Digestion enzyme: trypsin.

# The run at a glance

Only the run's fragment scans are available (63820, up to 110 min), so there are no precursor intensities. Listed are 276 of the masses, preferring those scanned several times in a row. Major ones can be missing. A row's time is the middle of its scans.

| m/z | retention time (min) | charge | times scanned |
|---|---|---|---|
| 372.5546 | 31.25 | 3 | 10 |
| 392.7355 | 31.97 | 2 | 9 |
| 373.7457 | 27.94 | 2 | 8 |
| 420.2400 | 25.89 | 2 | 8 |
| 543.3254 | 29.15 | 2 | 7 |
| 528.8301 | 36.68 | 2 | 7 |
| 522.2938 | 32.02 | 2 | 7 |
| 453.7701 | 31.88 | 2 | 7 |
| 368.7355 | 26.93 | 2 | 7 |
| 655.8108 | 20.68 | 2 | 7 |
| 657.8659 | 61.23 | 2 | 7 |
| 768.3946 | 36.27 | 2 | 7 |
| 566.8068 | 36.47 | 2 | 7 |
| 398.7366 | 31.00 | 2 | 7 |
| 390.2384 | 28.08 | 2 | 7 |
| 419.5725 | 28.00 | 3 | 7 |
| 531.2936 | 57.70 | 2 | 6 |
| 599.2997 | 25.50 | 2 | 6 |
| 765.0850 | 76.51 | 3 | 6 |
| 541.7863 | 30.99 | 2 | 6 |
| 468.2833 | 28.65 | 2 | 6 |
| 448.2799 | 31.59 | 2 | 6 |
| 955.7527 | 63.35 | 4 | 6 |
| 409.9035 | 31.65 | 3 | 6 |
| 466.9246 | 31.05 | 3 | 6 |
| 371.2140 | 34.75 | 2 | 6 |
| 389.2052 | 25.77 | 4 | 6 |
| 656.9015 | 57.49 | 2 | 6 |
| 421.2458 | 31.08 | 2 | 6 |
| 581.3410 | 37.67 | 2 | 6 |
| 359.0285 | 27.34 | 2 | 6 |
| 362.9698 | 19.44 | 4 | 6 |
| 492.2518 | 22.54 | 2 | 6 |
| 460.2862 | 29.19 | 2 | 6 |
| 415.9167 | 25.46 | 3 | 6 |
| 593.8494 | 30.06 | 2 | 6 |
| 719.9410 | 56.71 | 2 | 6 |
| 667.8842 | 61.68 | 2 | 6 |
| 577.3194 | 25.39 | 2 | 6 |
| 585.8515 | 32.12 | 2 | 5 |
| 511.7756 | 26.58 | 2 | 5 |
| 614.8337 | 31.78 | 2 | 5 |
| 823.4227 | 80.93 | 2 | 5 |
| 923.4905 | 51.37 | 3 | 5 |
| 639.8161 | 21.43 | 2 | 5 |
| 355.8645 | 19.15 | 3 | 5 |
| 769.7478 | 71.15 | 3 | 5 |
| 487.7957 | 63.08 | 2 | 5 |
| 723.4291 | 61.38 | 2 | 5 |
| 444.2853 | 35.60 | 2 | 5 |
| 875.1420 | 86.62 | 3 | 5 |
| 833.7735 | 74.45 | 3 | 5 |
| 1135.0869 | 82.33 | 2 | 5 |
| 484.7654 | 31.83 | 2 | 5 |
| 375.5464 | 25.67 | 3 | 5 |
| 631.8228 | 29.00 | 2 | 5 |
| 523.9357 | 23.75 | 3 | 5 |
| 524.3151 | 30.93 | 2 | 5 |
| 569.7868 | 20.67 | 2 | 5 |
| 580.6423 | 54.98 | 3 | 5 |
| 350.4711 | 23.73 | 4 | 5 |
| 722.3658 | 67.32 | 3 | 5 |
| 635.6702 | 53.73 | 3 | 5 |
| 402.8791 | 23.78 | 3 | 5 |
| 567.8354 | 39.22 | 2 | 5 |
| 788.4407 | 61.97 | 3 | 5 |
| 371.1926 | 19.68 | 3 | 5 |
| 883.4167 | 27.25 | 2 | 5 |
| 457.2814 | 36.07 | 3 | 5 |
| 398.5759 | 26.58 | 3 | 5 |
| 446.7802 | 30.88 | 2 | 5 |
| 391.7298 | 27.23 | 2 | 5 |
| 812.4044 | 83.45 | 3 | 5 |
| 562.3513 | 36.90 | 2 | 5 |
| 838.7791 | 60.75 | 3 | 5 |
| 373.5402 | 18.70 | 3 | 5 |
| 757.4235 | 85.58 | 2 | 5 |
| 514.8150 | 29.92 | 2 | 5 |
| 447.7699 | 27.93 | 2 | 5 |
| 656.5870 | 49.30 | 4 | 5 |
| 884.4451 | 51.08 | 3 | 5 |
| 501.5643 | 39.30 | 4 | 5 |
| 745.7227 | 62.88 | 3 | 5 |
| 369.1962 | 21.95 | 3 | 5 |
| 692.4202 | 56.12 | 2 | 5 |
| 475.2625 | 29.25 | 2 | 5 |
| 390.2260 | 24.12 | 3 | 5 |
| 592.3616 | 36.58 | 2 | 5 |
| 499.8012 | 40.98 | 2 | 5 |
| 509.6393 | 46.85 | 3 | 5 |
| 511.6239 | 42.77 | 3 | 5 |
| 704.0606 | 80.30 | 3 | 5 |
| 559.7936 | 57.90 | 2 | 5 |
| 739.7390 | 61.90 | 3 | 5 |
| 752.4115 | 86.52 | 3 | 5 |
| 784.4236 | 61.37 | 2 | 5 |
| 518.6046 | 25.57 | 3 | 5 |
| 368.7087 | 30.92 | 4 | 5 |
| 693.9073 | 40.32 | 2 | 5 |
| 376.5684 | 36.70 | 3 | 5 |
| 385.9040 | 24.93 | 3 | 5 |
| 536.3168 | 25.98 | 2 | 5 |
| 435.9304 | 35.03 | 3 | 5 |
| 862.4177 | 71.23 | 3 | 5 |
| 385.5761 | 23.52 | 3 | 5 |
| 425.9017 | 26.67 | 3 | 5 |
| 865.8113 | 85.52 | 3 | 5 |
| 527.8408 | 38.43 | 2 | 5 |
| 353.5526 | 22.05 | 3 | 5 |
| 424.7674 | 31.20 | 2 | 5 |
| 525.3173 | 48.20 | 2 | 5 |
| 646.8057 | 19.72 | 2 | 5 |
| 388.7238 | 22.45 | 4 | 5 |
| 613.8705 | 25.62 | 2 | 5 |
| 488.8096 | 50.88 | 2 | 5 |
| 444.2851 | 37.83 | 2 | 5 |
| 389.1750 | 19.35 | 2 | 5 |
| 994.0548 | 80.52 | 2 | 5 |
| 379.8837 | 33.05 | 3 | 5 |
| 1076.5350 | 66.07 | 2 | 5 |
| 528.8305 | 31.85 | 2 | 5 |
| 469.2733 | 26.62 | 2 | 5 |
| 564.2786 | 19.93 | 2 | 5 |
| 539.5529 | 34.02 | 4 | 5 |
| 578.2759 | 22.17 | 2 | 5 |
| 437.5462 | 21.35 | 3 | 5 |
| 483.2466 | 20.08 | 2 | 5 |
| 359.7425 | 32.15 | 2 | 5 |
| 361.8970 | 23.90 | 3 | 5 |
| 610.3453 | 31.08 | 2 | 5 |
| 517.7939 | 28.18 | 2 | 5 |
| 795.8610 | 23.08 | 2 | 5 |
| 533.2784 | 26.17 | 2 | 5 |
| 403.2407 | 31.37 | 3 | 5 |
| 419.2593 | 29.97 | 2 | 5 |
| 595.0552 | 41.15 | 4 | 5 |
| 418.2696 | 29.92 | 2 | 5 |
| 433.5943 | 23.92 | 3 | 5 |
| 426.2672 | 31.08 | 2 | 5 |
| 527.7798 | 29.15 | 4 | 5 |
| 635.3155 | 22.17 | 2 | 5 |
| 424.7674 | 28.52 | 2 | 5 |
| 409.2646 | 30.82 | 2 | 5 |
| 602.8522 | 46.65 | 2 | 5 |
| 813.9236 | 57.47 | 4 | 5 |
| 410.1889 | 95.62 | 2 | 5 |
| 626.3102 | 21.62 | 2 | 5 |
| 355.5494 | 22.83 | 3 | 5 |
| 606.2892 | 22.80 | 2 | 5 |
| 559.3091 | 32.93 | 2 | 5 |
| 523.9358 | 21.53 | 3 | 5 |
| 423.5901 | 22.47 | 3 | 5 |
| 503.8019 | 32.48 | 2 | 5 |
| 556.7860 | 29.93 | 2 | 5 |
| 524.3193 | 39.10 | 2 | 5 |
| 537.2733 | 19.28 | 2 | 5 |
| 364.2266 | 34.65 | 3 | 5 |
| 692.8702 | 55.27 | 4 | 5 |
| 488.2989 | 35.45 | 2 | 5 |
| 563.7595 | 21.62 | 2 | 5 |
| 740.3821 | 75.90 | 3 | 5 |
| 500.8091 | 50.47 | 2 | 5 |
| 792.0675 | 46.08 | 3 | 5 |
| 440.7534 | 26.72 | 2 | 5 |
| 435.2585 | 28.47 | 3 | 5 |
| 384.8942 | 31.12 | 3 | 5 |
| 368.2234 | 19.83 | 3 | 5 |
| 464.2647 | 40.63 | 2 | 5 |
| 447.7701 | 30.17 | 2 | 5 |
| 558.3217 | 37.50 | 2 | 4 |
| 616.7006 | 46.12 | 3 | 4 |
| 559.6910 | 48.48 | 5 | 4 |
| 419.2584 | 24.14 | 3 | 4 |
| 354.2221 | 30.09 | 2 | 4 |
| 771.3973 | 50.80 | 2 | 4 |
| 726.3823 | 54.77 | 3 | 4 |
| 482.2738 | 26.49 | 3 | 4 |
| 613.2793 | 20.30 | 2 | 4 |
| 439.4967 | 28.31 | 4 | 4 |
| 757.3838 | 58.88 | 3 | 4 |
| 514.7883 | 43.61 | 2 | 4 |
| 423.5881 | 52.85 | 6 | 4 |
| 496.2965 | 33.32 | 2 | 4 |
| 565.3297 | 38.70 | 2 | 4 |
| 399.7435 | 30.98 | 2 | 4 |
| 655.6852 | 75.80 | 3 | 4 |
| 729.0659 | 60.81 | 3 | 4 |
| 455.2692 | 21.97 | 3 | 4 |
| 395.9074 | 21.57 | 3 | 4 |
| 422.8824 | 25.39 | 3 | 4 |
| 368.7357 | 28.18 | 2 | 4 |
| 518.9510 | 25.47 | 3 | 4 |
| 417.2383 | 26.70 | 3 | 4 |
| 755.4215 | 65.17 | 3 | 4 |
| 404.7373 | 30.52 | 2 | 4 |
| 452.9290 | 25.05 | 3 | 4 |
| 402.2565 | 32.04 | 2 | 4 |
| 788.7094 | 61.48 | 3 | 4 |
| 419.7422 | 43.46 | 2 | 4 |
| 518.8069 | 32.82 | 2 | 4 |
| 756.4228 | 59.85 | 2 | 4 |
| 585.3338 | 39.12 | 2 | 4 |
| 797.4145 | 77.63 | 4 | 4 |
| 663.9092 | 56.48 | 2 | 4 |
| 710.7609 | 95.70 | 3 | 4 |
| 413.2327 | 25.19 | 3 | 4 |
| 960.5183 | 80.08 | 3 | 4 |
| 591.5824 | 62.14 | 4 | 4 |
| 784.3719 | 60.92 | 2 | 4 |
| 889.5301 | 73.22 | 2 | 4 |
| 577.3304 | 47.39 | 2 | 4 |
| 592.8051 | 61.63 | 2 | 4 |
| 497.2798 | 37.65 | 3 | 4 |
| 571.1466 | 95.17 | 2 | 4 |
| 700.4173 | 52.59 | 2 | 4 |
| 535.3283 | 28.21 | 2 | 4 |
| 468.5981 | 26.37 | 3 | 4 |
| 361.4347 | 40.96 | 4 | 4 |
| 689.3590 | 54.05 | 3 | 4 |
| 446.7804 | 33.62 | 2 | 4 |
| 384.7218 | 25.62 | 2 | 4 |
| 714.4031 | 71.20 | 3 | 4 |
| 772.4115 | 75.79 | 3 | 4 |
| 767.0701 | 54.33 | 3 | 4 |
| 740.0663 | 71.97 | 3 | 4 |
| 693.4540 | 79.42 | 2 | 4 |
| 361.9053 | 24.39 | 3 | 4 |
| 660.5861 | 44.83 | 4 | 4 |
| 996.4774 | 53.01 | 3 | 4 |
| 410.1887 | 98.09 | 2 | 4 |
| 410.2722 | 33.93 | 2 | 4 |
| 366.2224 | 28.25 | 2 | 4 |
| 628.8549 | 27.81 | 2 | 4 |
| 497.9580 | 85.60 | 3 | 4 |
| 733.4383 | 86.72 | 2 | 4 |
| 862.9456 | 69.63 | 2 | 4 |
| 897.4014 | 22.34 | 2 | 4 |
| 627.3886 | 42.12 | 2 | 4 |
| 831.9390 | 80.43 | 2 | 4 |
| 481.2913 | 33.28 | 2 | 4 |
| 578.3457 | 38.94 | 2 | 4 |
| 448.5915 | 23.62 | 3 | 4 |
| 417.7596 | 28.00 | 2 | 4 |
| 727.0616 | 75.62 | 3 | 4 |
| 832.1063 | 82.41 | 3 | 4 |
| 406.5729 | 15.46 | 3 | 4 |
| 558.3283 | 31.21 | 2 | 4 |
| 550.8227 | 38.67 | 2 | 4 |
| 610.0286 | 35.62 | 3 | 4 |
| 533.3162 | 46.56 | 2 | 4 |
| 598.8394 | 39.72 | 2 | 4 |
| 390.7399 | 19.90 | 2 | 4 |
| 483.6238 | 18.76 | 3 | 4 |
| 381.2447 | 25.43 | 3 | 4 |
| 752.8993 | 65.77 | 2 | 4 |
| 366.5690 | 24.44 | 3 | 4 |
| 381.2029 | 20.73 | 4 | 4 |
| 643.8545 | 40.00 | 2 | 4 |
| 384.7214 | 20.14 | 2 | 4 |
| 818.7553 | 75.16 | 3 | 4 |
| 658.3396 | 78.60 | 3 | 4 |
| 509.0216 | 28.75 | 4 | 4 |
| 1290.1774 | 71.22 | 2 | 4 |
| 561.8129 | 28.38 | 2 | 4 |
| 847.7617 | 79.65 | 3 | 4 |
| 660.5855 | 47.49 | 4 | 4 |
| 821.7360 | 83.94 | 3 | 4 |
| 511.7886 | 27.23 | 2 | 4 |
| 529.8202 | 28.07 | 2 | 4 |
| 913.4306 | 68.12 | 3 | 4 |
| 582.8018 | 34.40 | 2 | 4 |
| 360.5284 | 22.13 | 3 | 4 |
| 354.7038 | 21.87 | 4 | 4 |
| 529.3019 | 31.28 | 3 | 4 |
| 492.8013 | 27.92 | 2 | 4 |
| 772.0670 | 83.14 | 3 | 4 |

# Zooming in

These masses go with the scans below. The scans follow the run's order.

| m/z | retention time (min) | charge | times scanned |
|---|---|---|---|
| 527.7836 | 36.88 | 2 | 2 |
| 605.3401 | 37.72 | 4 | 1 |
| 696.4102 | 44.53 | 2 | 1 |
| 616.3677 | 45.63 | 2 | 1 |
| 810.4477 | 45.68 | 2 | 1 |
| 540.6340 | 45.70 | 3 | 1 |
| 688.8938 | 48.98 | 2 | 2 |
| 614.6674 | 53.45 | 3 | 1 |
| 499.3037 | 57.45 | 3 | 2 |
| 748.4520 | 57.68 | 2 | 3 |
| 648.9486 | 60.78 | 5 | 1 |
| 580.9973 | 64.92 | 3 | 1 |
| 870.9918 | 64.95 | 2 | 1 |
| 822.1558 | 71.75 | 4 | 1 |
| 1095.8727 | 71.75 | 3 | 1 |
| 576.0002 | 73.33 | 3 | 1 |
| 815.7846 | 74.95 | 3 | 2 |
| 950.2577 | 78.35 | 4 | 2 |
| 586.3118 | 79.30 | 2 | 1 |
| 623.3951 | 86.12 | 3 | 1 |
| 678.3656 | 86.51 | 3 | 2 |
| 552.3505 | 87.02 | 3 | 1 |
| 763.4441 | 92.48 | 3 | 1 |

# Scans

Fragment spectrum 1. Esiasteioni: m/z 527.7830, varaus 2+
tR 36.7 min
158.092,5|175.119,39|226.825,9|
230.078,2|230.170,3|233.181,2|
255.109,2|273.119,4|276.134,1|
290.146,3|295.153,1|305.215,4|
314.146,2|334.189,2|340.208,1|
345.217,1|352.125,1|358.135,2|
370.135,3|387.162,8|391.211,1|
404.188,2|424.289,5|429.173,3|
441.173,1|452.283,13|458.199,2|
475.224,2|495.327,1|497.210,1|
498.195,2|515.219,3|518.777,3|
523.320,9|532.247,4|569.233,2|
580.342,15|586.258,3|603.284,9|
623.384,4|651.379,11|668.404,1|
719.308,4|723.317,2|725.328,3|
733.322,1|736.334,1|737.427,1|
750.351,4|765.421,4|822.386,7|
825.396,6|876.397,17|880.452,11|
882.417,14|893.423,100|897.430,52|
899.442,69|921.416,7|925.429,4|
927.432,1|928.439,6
First choice: (tmtpro)-FAGANDR [confident]
Annotation: 158.09 y1-NH3, 175.12 y1, 273.12 y2-NH3, 290.15 y2, 305.22 cleaved tag, 314.15 int. AGAN, 358.14 int. GAND, 387.16 y3-NH3, 404.19 y3, 424.29 a1, 452.28 b1, 458.20 y4-NH3, 475.22 y4, 495.33 a2, 515.22 y5-NH3, 518.78 p-H2O++, 523.32 b2, 532.25 y5, 580.34 b3, 586.26 y6-NH3, 603.28 y6, 623.38 a4, 651.38 b4, 737.43 a5, 765.42 b5, 880.45 b6

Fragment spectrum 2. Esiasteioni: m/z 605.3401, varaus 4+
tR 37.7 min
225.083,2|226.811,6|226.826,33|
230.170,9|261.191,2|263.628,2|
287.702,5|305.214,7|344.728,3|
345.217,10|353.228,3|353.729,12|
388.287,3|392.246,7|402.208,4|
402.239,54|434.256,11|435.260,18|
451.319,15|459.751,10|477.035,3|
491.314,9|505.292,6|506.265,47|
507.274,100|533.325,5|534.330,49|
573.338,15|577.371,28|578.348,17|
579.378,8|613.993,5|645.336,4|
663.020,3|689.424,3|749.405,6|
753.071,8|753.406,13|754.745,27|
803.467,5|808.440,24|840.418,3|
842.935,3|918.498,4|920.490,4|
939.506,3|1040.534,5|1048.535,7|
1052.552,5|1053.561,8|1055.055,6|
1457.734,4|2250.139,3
First choice: (tmtpro)-IRN(deam)NDK(tmtpro)ESTGDQK(tmtpro) [likely]; alternatively (tmtpro)-IRNN(deam)DK(tmtpro)ESTGDQK(tmtpro) [unlikely]
Annotation under the best match: 287.70 b2++, 305.21 cleaved tag, 345.22 b3++, 402.24 b4++, 451.32 y1, 459.75 b5++, 579.38 y2, 613.99 b11+++, 689.42 b3, 803.47 b4, 808.44 y9++, 918.50 b5, 920.49 b11++, 939.51 y6

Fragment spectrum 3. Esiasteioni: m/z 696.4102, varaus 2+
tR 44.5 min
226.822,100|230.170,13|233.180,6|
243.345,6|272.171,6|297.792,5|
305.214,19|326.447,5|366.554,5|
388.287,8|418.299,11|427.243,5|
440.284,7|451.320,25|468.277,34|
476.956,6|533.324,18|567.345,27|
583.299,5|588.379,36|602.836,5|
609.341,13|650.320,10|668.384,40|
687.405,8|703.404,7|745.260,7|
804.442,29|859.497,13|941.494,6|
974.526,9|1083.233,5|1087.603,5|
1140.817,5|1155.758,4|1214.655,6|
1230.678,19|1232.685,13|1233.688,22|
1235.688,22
First choice: (tmtpro)-IDGVDHK(tmtpro) [confident]
Annotation: 305.21 cleaved tag, 418.30 b1, 451.32 y1, 533.32 b2, 588.38 y2, 687.41 p-H2O++, 703.40 y3, 804.44 b5, 859.50 y5, 941.49 b6, 974.53 y6

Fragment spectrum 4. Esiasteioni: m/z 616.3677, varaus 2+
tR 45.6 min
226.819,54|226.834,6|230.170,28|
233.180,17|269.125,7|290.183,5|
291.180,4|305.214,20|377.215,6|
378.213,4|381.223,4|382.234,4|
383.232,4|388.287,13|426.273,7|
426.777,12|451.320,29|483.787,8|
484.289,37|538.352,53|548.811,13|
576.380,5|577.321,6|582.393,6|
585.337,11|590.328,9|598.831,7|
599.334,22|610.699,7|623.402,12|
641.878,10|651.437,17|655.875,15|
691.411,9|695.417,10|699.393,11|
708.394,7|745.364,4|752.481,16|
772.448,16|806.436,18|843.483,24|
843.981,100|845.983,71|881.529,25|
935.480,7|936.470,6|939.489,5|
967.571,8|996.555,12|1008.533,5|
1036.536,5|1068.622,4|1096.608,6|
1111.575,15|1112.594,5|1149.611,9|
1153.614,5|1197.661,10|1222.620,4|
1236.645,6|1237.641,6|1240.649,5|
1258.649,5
First choice: no reliable match
Several fragments fit a peptide of similar m/z: (tmtpro)-K(tmtpro)DDETLSK(tmtpro) (3+, m/z 616.70): 451.32 y1, 538.35 y2, 651.44 y3, 752.48 y4, 881.53 y5, 967.57 b3, 996.56 y6, 1096.61 b4, 1111.58 y7, 1197.66 b5

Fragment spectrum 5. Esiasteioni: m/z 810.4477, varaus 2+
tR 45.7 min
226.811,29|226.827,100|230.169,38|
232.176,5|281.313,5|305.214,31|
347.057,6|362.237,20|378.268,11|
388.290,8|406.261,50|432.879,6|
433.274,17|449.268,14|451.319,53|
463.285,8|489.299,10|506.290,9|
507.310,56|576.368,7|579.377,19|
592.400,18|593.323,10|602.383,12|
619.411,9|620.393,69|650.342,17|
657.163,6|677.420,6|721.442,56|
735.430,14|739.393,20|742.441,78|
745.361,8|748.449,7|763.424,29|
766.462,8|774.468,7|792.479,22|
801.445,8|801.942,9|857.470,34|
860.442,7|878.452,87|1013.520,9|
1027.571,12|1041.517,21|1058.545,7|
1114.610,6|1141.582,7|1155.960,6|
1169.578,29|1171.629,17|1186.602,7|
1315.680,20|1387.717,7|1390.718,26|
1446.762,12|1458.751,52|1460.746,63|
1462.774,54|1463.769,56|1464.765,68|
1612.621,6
First choice: (tmtpro)-GSGSGIDYQK(tmtpro) [confident]
Annotation: 305.21 cleaved tag, 362.24 b1, 449.27 b2, 451.32 y1, 506.29 b3, 579.38 y2, 593.32 b4, 650.34 b5, 735.43 a6, 742.44 y3, 763.42 b6, 801.45 p-H2O++, 801.94 p-NH3++, 857.47 y4, 860.44 b7-H2O, 878.45 b7, 1013.52 a8, 1027.57 y6, 1041.52 b8, 1114.61 y7, 1141.58 a9, 1169.58 b9, 1171.63 y8

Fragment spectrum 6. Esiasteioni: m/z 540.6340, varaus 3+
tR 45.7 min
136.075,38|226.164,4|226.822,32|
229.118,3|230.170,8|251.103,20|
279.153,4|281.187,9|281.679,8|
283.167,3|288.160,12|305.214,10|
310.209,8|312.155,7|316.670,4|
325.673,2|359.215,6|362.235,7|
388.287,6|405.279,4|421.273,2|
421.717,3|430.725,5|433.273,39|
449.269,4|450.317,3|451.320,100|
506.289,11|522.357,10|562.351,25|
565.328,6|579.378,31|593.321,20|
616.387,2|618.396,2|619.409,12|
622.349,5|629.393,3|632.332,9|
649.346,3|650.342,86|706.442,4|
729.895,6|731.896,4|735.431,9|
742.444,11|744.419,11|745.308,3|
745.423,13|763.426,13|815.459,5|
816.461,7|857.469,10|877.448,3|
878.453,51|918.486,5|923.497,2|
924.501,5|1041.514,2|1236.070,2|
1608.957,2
Same neutral mass as scan 5, in a different charge state and at about the same time. The peaks in common include that scan's b5, b6, b7, b8, y1, y2, y3 and y4.
First choice: (tmtpro)-GSGSGIDYQK(tmtpro) [confident]
Annotation: 136.08 imm Y, 226.16 y1++, 229.12 int. ID, 281.68 y2-NH3++, 305.21 cleaved tag, 362.24 b1, 421.27 a2, 449.27 b2, 451.32 y1, 506.29 b3, 562.35 y2-NH3, 565.33 a4, 579.38 y2, 593.32 b4, 622.35 a5, 632.33 b5-H2O, 650.34 b5, 735.43 a6, 742.44 y3, 745.42 b6-H2O, 763.43 b6, 857.47 y4, 878.45 b7, 1041.51 b8
Likely interfering peptide: (tmtpro)-QPVDAPSPAK(tmtpro) (3+, m/z 539.99): 522.36 y2, 619.41 y3, 629.39 b3, 706.44 y4, 744.42 b4, 815.46 b5

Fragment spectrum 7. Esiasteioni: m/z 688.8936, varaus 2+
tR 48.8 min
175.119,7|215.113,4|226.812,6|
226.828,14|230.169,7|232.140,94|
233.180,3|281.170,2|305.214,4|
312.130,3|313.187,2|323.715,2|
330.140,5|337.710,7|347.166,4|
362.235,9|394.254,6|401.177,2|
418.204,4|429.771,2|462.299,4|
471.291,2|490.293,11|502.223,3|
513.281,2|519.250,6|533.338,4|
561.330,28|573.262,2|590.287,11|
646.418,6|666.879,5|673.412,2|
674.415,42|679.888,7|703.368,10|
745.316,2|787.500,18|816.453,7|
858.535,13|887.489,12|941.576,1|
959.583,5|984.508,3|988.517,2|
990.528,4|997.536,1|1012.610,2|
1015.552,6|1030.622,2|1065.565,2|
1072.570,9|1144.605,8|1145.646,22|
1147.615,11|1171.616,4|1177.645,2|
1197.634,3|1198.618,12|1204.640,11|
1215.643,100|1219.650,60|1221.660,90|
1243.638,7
First choice: (tmtpro)-GQAIIATADGR [confident]
Annotation: 175.12 y1, 215.11 y2-NH3, 232.14 y2, 305.21 cleaved tag, 313.19 int. QAI, 330.14 y3-NH3, 347.17 y3, 362.24 b1, 401.18 y4-NH3, 418.20 y4, 462.30 a2, 490.29 b2, 502.22 y5-NH3, 519.25 y5, 533.34 a3, 561.33 b3, 573.26 y6-NH3, 590.29 y6, 646.42 a4, 674.42 b4, 679.89 p-H2O++, 703.37 y7, 787.50 b5, 816.45 y8, 858.54 b6, 887.49 y9, 941.58 b7-H2O, 959.58 b7, 997.54 y10-H2O, 1012.61 b8-H2O, 1015.55 y10, 1030.62 b8, 1145.65 b9

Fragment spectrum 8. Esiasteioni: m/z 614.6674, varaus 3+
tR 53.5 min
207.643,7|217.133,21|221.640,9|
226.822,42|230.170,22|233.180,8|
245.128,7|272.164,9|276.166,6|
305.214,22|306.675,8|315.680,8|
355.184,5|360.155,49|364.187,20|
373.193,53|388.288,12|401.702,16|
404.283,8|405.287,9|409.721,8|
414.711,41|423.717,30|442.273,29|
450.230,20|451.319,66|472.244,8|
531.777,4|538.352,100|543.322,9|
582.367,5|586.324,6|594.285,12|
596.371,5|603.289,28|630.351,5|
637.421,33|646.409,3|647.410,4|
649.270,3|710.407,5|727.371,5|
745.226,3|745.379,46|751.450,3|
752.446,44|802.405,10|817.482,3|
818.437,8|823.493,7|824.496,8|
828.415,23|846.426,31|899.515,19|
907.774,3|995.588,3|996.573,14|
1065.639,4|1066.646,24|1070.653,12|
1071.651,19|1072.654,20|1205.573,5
First choice: (tmtpro)-HTSDTPFDVSK(tmtpro) [confident]
Annotation: 217.13 int. PF-CO, 221.64 b1++, 245.13 int. PF, 272.16 b2++, 305.21 cleaved tag, 306.68 b3-H2O++, 315.68 b3++, 360.16 int. PFD, 364.19 b4-H2O++, 373.19 b4++, 414.71 b5-H2O++, 423.72 b5++, 442.27 b1, 451.32 y1, 472.24 b6++, 538.35 y2, 543.32 b2, 594.29 b8-H2O++, 603.29 b8++, 630.35 b3, 637.42 y3, 727.37 b4-H2O, 745.38 b4, 752.45 y4, 818.44 a5, 828.42 b5-H2O, 846.43 b5, 899.52 y5, 996.57 y6, 1205.57 b8

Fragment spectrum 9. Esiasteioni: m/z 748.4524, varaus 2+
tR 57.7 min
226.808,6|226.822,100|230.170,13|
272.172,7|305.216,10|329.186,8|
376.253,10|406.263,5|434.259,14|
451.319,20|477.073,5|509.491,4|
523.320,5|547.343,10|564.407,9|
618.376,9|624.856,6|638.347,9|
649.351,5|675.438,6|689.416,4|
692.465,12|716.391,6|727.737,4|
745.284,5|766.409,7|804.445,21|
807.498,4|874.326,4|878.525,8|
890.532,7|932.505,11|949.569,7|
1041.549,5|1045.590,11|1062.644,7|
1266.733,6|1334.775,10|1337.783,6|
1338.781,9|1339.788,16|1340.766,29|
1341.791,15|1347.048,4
First choice: (tmtpro)-ELAADQLK(tmtpro) [probable]
Annotation: 305.22 cleaved tag, 406.26 a1, 434.26 b1, 451.32 y1, 523.32 y7-NH3++, 547.34 b2, 564.41 y2, 618.38 b3, 675.44 y3-NH3, 689.42 b4, 692.47 y3, 804.45 b5, 807.50 y4, 878.53 y5, 932.51 b6, 949.57 y6, 1045.59 b7, 1062.64 y7

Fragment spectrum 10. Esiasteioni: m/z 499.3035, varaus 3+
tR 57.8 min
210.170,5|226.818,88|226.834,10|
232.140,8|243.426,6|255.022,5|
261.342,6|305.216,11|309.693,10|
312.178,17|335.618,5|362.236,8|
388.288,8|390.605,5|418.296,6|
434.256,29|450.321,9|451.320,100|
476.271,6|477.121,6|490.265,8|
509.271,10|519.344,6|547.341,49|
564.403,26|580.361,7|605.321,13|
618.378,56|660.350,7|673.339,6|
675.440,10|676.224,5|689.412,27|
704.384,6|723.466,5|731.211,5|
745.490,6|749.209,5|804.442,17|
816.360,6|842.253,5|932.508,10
Same neutral mass as scan 9, in a different charge state and at about the same time. Recurring here: that scan's b1, b2, b3, b4, b5, b6, y1 and y2.
First choice: (tmtpro)-ELAADQLK(tmtpro) [probable]
Annotation: 305.22 cleaved tag, 434.26 b1, 451.32 y1, 519.34 a2, 547.34 b2, 564.40 y2, 618.38 b3, 675.44 y3-NH3, 689.41 b4, 804.44 b5, 932.51 b6

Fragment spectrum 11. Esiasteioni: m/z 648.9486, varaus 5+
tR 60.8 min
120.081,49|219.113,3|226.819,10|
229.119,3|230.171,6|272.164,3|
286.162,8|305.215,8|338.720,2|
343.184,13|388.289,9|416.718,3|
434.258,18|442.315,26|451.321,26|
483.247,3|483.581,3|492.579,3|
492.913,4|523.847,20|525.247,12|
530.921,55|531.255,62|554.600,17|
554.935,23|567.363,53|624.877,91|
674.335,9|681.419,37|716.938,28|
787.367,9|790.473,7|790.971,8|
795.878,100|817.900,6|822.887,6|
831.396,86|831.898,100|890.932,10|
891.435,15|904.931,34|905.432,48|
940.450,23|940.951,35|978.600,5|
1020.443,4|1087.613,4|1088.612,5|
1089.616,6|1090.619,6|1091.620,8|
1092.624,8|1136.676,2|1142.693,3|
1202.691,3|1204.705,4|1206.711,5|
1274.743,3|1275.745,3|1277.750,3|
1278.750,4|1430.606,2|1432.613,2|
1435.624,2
First choice: (tmtpro)-EHNFTREEQDAFAIDSYK(tmtpro)K(tmtpro) [confident]
Annotation: 120.08 imm F, 219.11 int. AF, 229.12 int. ID, 286.16 b2++, 305.22 cleaved tag, 343.18 b3++, 416.72 b4++, 434.26 b1, 442.32 y2++, 451.32 y1, 492.58 b9+++, 492.91 b9+++ M+1, 523.85 y3++, 530.92 b10+++, 531.26 b10+++ M+1, 554.60 b11+++, 554.94 b11+++ M+1, 567.36 y4++, 624.88 y5++, 674.34 b8++, 681.42 y6++, 716.94 y7++, 787.37 b10-NH3++, 790.47 y8++, 790.97 y8++ M+1, 795.88 b10++, 822.89 b11-NH3++, 831.40 b11++, 831.90 b11++ M+1, 904.93 b12++, 905.43 b12++ M+1, 940.45 b13++, 940.95 b13++ M+1

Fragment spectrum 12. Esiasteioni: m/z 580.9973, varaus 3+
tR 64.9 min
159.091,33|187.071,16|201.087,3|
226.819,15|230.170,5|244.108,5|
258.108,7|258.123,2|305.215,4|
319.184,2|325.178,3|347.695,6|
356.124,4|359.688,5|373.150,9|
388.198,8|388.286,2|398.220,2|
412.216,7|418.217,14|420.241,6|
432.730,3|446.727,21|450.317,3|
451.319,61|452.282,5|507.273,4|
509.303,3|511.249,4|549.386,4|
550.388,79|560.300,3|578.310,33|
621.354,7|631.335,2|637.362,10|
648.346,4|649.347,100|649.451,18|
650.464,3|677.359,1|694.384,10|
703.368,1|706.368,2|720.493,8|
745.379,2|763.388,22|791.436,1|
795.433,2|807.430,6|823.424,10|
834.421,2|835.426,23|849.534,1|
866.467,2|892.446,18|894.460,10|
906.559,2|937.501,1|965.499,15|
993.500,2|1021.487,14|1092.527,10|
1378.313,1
First choice: (tmtpro)-DSAAWGEAVVK(tmtpro) [confident]
Annotation: 159.09 imm W, 187.07 int. GE, 201.09 int. EA, 244.11 int. WG, 258.11 int. GEA, 258.12 int. AW, 305.22 cleaved tag, 373.15 int. WGE, 420.24 b1, 451.32 y1, 507.27 b2, 550.39 y2, 560.30 b3-H2O, 578.31 b3, 621.35 a4, 631.34 b4-H2O, 649.35 b4, 649.45 y3, 720.49 y4, 807.43 a5, 835.43 b5, 849.53 y5, 892.45 b6, 906.56 y6, 993.50 a7, 1021.49 b7, 1092.53 b8

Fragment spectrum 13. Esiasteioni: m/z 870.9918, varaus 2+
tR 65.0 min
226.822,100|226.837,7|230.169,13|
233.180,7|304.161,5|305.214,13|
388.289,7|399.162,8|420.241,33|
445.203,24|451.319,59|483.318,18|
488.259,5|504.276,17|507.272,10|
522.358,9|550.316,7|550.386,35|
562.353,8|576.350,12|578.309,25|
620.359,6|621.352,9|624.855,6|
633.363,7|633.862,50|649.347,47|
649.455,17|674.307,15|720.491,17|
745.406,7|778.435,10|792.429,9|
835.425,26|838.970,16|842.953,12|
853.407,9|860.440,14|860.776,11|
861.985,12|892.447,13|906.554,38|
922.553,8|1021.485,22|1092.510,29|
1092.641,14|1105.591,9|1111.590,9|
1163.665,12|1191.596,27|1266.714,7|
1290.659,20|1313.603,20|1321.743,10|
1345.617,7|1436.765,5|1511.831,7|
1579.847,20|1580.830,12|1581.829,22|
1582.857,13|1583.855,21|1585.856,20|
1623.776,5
Same neutral mass as scan 12, in a different charge state and at about the same time. Shared peaks include scan 12's b5, b6, b7, y1, y2, y3, y4 and y6.
First choice: (tmtpro)-DSAAWGEAVVK(tmtpro) [confident]
Annotation: 305.21 cleaved tag, 420.24 b1, 451.32 y1, 507.27 b2, 550.32 a3, 550.39 y2, 578.31 b3, 621.35 a4, 649.35 b4, 649.46 y3, 720.49 y4, 835.43 b5, 861.99 p-H2O++, 892.45 b6, 906.55 y6, 1021.49 b7, 1092.64 y7, 1163.67 y8, 1191.60 b9, 1290.66 b10, 1321.74 y10

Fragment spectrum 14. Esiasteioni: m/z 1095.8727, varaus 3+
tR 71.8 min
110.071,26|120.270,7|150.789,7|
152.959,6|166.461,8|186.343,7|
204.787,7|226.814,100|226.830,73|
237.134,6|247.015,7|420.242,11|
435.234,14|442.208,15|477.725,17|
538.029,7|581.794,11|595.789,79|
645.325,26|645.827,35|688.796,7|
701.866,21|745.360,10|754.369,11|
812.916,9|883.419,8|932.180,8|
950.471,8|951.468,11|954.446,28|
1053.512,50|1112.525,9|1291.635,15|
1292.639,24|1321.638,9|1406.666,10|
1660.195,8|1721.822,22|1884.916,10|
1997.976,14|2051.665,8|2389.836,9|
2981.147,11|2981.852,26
First choice: (tmtpro)-DYGNEAVHVLYGTGVDGGNITNSNVPYR [probable]
Annotation: 110.07 imm H, 420.24 b1, 435.23 y3, 595.79 b8++, 645.33 b9++, 645.83 b9++ M+1, 701.87 b10++, 754.37 b4, 883.42 b5, 950.47 y8, 954.45 b6, 1053.51 b7, 1291.64 y12, 1406.67 y13

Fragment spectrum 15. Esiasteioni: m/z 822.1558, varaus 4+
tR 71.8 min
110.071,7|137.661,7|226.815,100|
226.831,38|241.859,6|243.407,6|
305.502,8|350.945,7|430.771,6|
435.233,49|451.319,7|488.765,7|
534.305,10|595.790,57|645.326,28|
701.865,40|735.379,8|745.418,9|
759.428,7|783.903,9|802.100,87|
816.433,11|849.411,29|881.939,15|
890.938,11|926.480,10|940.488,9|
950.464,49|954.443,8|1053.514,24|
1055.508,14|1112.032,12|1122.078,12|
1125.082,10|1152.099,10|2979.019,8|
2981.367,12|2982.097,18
Same neutral mass as scan 14, in a different charge state and at about the same time. Shared peaks include that scan's b6, b7, b8++, b9++, b10++, y3 and y8.
First choice: (tmtpro)-DYGNEAVHVLYGTGVDGGNITNSNVPYR [probable]
Annotation: 110.07 imm H, 435.23 y3, 534.31 y4, 595.79 b8++, 645.33 b9++, 701.87 b10++, 735.38 y6, 849.41 y7, 881.94 b14-H2O++, 890.94 b14++, 940.49 b15++, 950.46 y8, 954.44 b6, 1053.51 b7, 1112.03 b19++

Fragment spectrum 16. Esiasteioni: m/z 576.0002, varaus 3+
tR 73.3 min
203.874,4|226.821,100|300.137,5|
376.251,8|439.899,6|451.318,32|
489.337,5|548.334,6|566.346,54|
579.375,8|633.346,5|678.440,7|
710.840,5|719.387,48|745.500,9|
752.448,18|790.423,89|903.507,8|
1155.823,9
First choice: (tmtpro)-ALDDAIASVDK(tmtpro) [confident]
Annotation: 376.25 b1, 451.32 y1, 489.34 b2, 548.33 y2-H2O, 566.35 y2, 719.39 b4, 752.45 y4, 790.42 b5, 903.51 b6

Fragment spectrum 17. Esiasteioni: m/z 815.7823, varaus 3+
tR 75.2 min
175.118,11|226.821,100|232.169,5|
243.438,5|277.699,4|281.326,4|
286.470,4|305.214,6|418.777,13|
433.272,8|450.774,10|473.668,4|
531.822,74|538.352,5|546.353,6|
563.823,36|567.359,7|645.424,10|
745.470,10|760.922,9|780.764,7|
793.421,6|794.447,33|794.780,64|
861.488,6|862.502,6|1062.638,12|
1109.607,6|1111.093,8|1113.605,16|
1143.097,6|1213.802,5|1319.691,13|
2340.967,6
First choice: (tmtpro)-QLVTDTLEDPEIRPM(ox)VLR [probable]
Annotation: 175.12 y1, 305.21 cleaved tag, 418.78 y7-CH4SO++, 433.27 b1, 450.77 y7++, 531.82 y9-CH4SO++, 546.35 b2, 563.82 y9++, 567.36 y5-CH4SO, 645.42 b3, 794.45 p-CH4SO+++, 794.78 p-CH4SO+++ M+1, 861.49 b5, 1062.64 y9-CH4SO, 1109.61 y9-NH3, 1319.69 b9

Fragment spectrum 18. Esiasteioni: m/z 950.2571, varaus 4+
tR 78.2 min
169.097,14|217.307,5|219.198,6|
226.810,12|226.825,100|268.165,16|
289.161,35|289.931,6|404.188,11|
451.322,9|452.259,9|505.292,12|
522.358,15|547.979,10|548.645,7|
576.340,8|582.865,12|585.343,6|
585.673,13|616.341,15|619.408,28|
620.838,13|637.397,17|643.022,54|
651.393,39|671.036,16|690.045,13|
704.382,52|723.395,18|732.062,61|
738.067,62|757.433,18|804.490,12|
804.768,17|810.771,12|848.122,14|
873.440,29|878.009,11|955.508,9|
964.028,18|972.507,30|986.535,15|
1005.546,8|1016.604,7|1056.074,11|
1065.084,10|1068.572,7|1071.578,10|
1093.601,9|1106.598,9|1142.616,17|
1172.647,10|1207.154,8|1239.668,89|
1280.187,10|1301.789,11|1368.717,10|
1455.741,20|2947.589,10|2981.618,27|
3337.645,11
First choice: (tmtpro)-K(tmtpro)IAENHPDQLGDTTTLSEPAVVQELVDNR [confident]
Annotation: 169.10 int. PA, 268.17 int. PAV, 289.16 y2, 404.19 y3, 505.29 b8+++, 547.98 b9+++, 582.87 b5++, 585.67 b10+++, 616.34 y5, 643.02 b12+++, 651.39 b6++, 757.43 b8++, 810.77 b17+++, 873.44 y7, 878.01 b10++, 955.51 b12-NH3++, 964.03 b12++, 972.51 y8, 1005.55 b13-H2O++, 1056.07 b14-H2O++, 1065.08 b14++, 1071.58 y9, 1106.60 b15-H2O++, 1142.62 y10, 1207.15 b17-NH3++, 1239.67 y11, 1280.19 b18++, 1301.79 b6, 1368.72 y12, 1455.74 y13

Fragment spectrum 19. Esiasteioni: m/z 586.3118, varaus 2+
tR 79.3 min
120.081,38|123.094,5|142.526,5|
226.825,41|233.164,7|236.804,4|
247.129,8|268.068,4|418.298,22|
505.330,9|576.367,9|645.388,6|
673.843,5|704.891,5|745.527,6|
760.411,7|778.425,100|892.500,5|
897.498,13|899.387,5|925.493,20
First choice: (tmtpro)-ISASDFLD [likely]
Annotation: 120.08 imm F, 247.13 y2, 418.30 b1, 505.33 b2, 576.37 b3, 645.39 b4-H2O, 760.41 b5-H2O, 778.43 b5, 897.50 a6, 925.49 b6

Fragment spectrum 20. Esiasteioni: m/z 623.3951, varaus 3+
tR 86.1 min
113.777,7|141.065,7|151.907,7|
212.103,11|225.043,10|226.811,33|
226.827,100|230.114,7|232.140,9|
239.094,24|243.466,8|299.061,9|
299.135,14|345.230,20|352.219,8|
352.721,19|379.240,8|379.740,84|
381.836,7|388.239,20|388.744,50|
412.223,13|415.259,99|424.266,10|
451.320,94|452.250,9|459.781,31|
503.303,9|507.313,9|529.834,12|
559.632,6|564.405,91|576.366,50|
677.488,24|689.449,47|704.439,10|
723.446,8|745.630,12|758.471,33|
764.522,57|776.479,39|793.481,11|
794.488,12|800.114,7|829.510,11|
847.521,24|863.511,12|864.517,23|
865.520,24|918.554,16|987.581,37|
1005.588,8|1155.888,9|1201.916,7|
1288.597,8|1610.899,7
First choice: (tmtpro)-ISAISAASVSLLK(tmtpro) [confident]
Annotation: 212.10 int. SAA-H2O, 230.11 int. SAA, 451.32 y1, 564.41 y2, 576.37 b3, 677.49 y3, 689.45 b4, 758.47 b5-H2O, 764.52 y4, 776.48 b5, 829.51 b6-H2O, 847.52 b6, 918.55 b7, 987.58 b8-H2O, 1005.59 b8

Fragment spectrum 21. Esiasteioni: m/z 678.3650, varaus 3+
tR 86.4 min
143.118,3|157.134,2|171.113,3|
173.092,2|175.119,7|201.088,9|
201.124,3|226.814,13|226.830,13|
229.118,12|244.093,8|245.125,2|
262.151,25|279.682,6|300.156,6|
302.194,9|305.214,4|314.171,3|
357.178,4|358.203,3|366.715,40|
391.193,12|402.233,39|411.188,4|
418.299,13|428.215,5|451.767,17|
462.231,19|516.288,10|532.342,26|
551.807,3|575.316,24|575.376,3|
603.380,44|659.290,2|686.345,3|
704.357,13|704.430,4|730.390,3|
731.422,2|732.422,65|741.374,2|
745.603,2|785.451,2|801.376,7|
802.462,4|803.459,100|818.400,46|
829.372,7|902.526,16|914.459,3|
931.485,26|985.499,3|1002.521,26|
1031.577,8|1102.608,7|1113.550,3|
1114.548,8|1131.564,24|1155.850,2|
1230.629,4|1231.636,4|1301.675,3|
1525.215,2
First choice: (tmtpro)-LNAEAVEALNELAESR [confident]
Annotation: 143.12 int. AV-CO, 171.11 int. AV, 173.09 int. AE-CO, 175.12 y1, 201.09 int. AE, 201.12 int. VE-CO, 229.12 int. VE, 244.09 int. NE, 245.13 y2-NH3, 262.15 y2, 300.16 int. EAV, 305.21 cleaved tag, 314.17 int. EAL, 357.18 int. LNE, 391.19 y3, 418.30 b1, 428.22 int. EALN, 462.23 y4, 532.34 b2, 575.32 y5, 603.38 b3, 686.35 y6-H2O, 704.36 y6, 704.43 a4, 732.42 b4, 785.45 b5-H2O, 801.38 y7-NH3, 803.46 b5, 818.40 y7, 902.53 b6, 914.46 y8-NH3, 931.49 y8, 985.50 y9-NH3, 1002.52 y9, 1031.58 b7, 1102.61 b8, 1113.55 y10-H2O, 1114.55 y10-NH3, 1131.56 y10, 1230.63 y11, 1231.64 y11 M+1, 1301.68 y12

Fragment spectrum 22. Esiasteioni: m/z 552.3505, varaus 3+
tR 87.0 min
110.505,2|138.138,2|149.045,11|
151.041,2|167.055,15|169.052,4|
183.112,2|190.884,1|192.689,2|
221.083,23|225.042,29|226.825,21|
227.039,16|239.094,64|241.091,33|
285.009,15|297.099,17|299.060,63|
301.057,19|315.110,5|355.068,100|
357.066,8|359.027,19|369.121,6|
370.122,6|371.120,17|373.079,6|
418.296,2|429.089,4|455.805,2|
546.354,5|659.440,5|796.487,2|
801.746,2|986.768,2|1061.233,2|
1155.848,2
First choice: (tmtpro)-LQLLSPFTK(tmtpro) [probable]
Annotation: 418.30 b1, 546.35 b2, 659.44 b3, 796.49 y4

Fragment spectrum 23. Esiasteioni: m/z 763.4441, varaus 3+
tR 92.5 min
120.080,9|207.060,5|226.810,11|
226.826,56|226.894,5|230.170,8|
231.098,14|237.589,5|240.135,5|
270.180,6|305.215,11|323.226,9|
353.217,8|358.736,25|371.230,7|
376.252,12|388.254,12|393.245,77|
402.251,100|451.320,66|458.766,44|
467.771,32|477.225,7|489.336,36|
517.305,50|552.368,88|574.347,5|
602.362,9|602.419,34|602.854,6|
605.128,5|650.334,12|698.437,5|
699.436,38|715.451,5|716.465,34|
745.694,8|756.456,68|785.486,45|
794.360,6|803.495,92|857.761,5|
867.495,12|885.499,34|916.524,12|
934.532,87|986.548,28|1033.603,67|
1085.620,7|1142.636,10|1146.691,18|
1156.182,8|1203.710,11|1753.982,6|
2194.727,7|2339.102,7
First choice: (tmtpro)-ALLNSMVIGVTEGFTK(tmtpro) [confident]
Annotation: 120.08 imm F, 231.10 int. TE, 270.18 int. VIG, 305.22 cleaved tag, 371.23 int. IGVT, 376.25 b1, 451.32 y1, 489.34 b2, 552.37 y2, 602.42 b3, 699.44 y3, 716.47 b4, 756.46 y4, 785.49 b5-H2O, 803.50 b5, 867.50 y5-H2O, 885.50 y5, 916.52 b6-H2O, 934.53 b6, 986.55 y6, 1033.60 b7, 1085.62 y7, 1142.64 y8, 1146.69 b8, 1203.71 b9

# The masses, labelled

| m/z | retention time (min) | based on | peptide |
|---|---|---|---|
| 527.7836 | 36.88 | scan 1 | (tmtpro)-FAGANDR |
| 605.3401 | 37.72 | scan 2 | (tmtpro)-IRN(deam)NDK(tmtpro)ESTGDQK(tmtpro) (site uncertain) |
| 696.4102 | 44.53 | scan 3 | (tmtpro)-IDGVDHK(tmtpro) |
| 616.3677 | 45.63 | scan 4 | not assigned |
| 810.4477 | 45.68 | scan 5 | (tmtpro)-GSGSGIDYQK(tmtpro) |
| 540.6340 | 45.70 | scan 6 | (tmtpro)-GSGSGIDYQK(tmtpro) |
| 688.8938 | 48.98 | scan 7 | (tmtpro)-GQAIIATADGR |
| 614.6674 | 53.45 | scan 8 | (tmtpro)-HTSDTPFDVSK(tmtpro) |
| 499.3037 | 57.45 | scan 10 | (tmtpro)-ELAADQLK(tmtpro) |
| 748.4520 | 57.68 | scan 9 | (tmtpro)-ELAADQLK(tmtpro) |
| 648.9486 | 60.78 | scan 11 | (tmtpro)-EHNFTREEQDAFAIDSYK(tmtpro)K(tmtpro) |
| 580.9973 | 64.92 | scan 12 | (tmtpro)-DSAAWGEAVVK(tmtpro) |
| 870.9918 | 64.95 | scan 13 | (tmtpro)-DSAAWGEAVVK(tmtpro) |
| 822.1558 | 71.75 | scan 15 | (tmtpro)-DYGNEAVHVLYGTGVDGGNITNSNVPYR |
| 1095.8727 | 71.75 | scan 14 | (tmtpro)-DYGNEAVHVLYGTGVDGGNITNSNVPYR |
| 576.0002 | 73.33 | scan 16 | (tmtpro)-ALDDAIASVDK(tmtpro) |
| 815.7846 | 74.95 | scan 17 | (tmtpro)-QLVTDTLEDPEIRPM(ox)VLR |
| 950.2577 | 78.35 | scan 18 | (tmtpro)-K(tmtpro)IAENHPDQLGDTTTLSEPAVVQELVDNR |
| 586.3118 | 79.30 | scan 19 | (tmtpro)-ISASDFLD (uncertain) |
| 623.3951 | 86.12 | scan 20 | (tmtpro)-ISAISAASVSLLK(tmtpro) |
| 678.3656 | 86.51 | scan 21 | (tmtpro)-LNAEAVEALNELAESR |
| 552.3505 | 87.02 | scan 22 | (tmtpro)-LQLLSPFTK(tmtpro) |
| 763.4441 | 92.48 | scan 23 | (tmtpro)-ALLNSMVIGVTEGFTK(tmtpro) |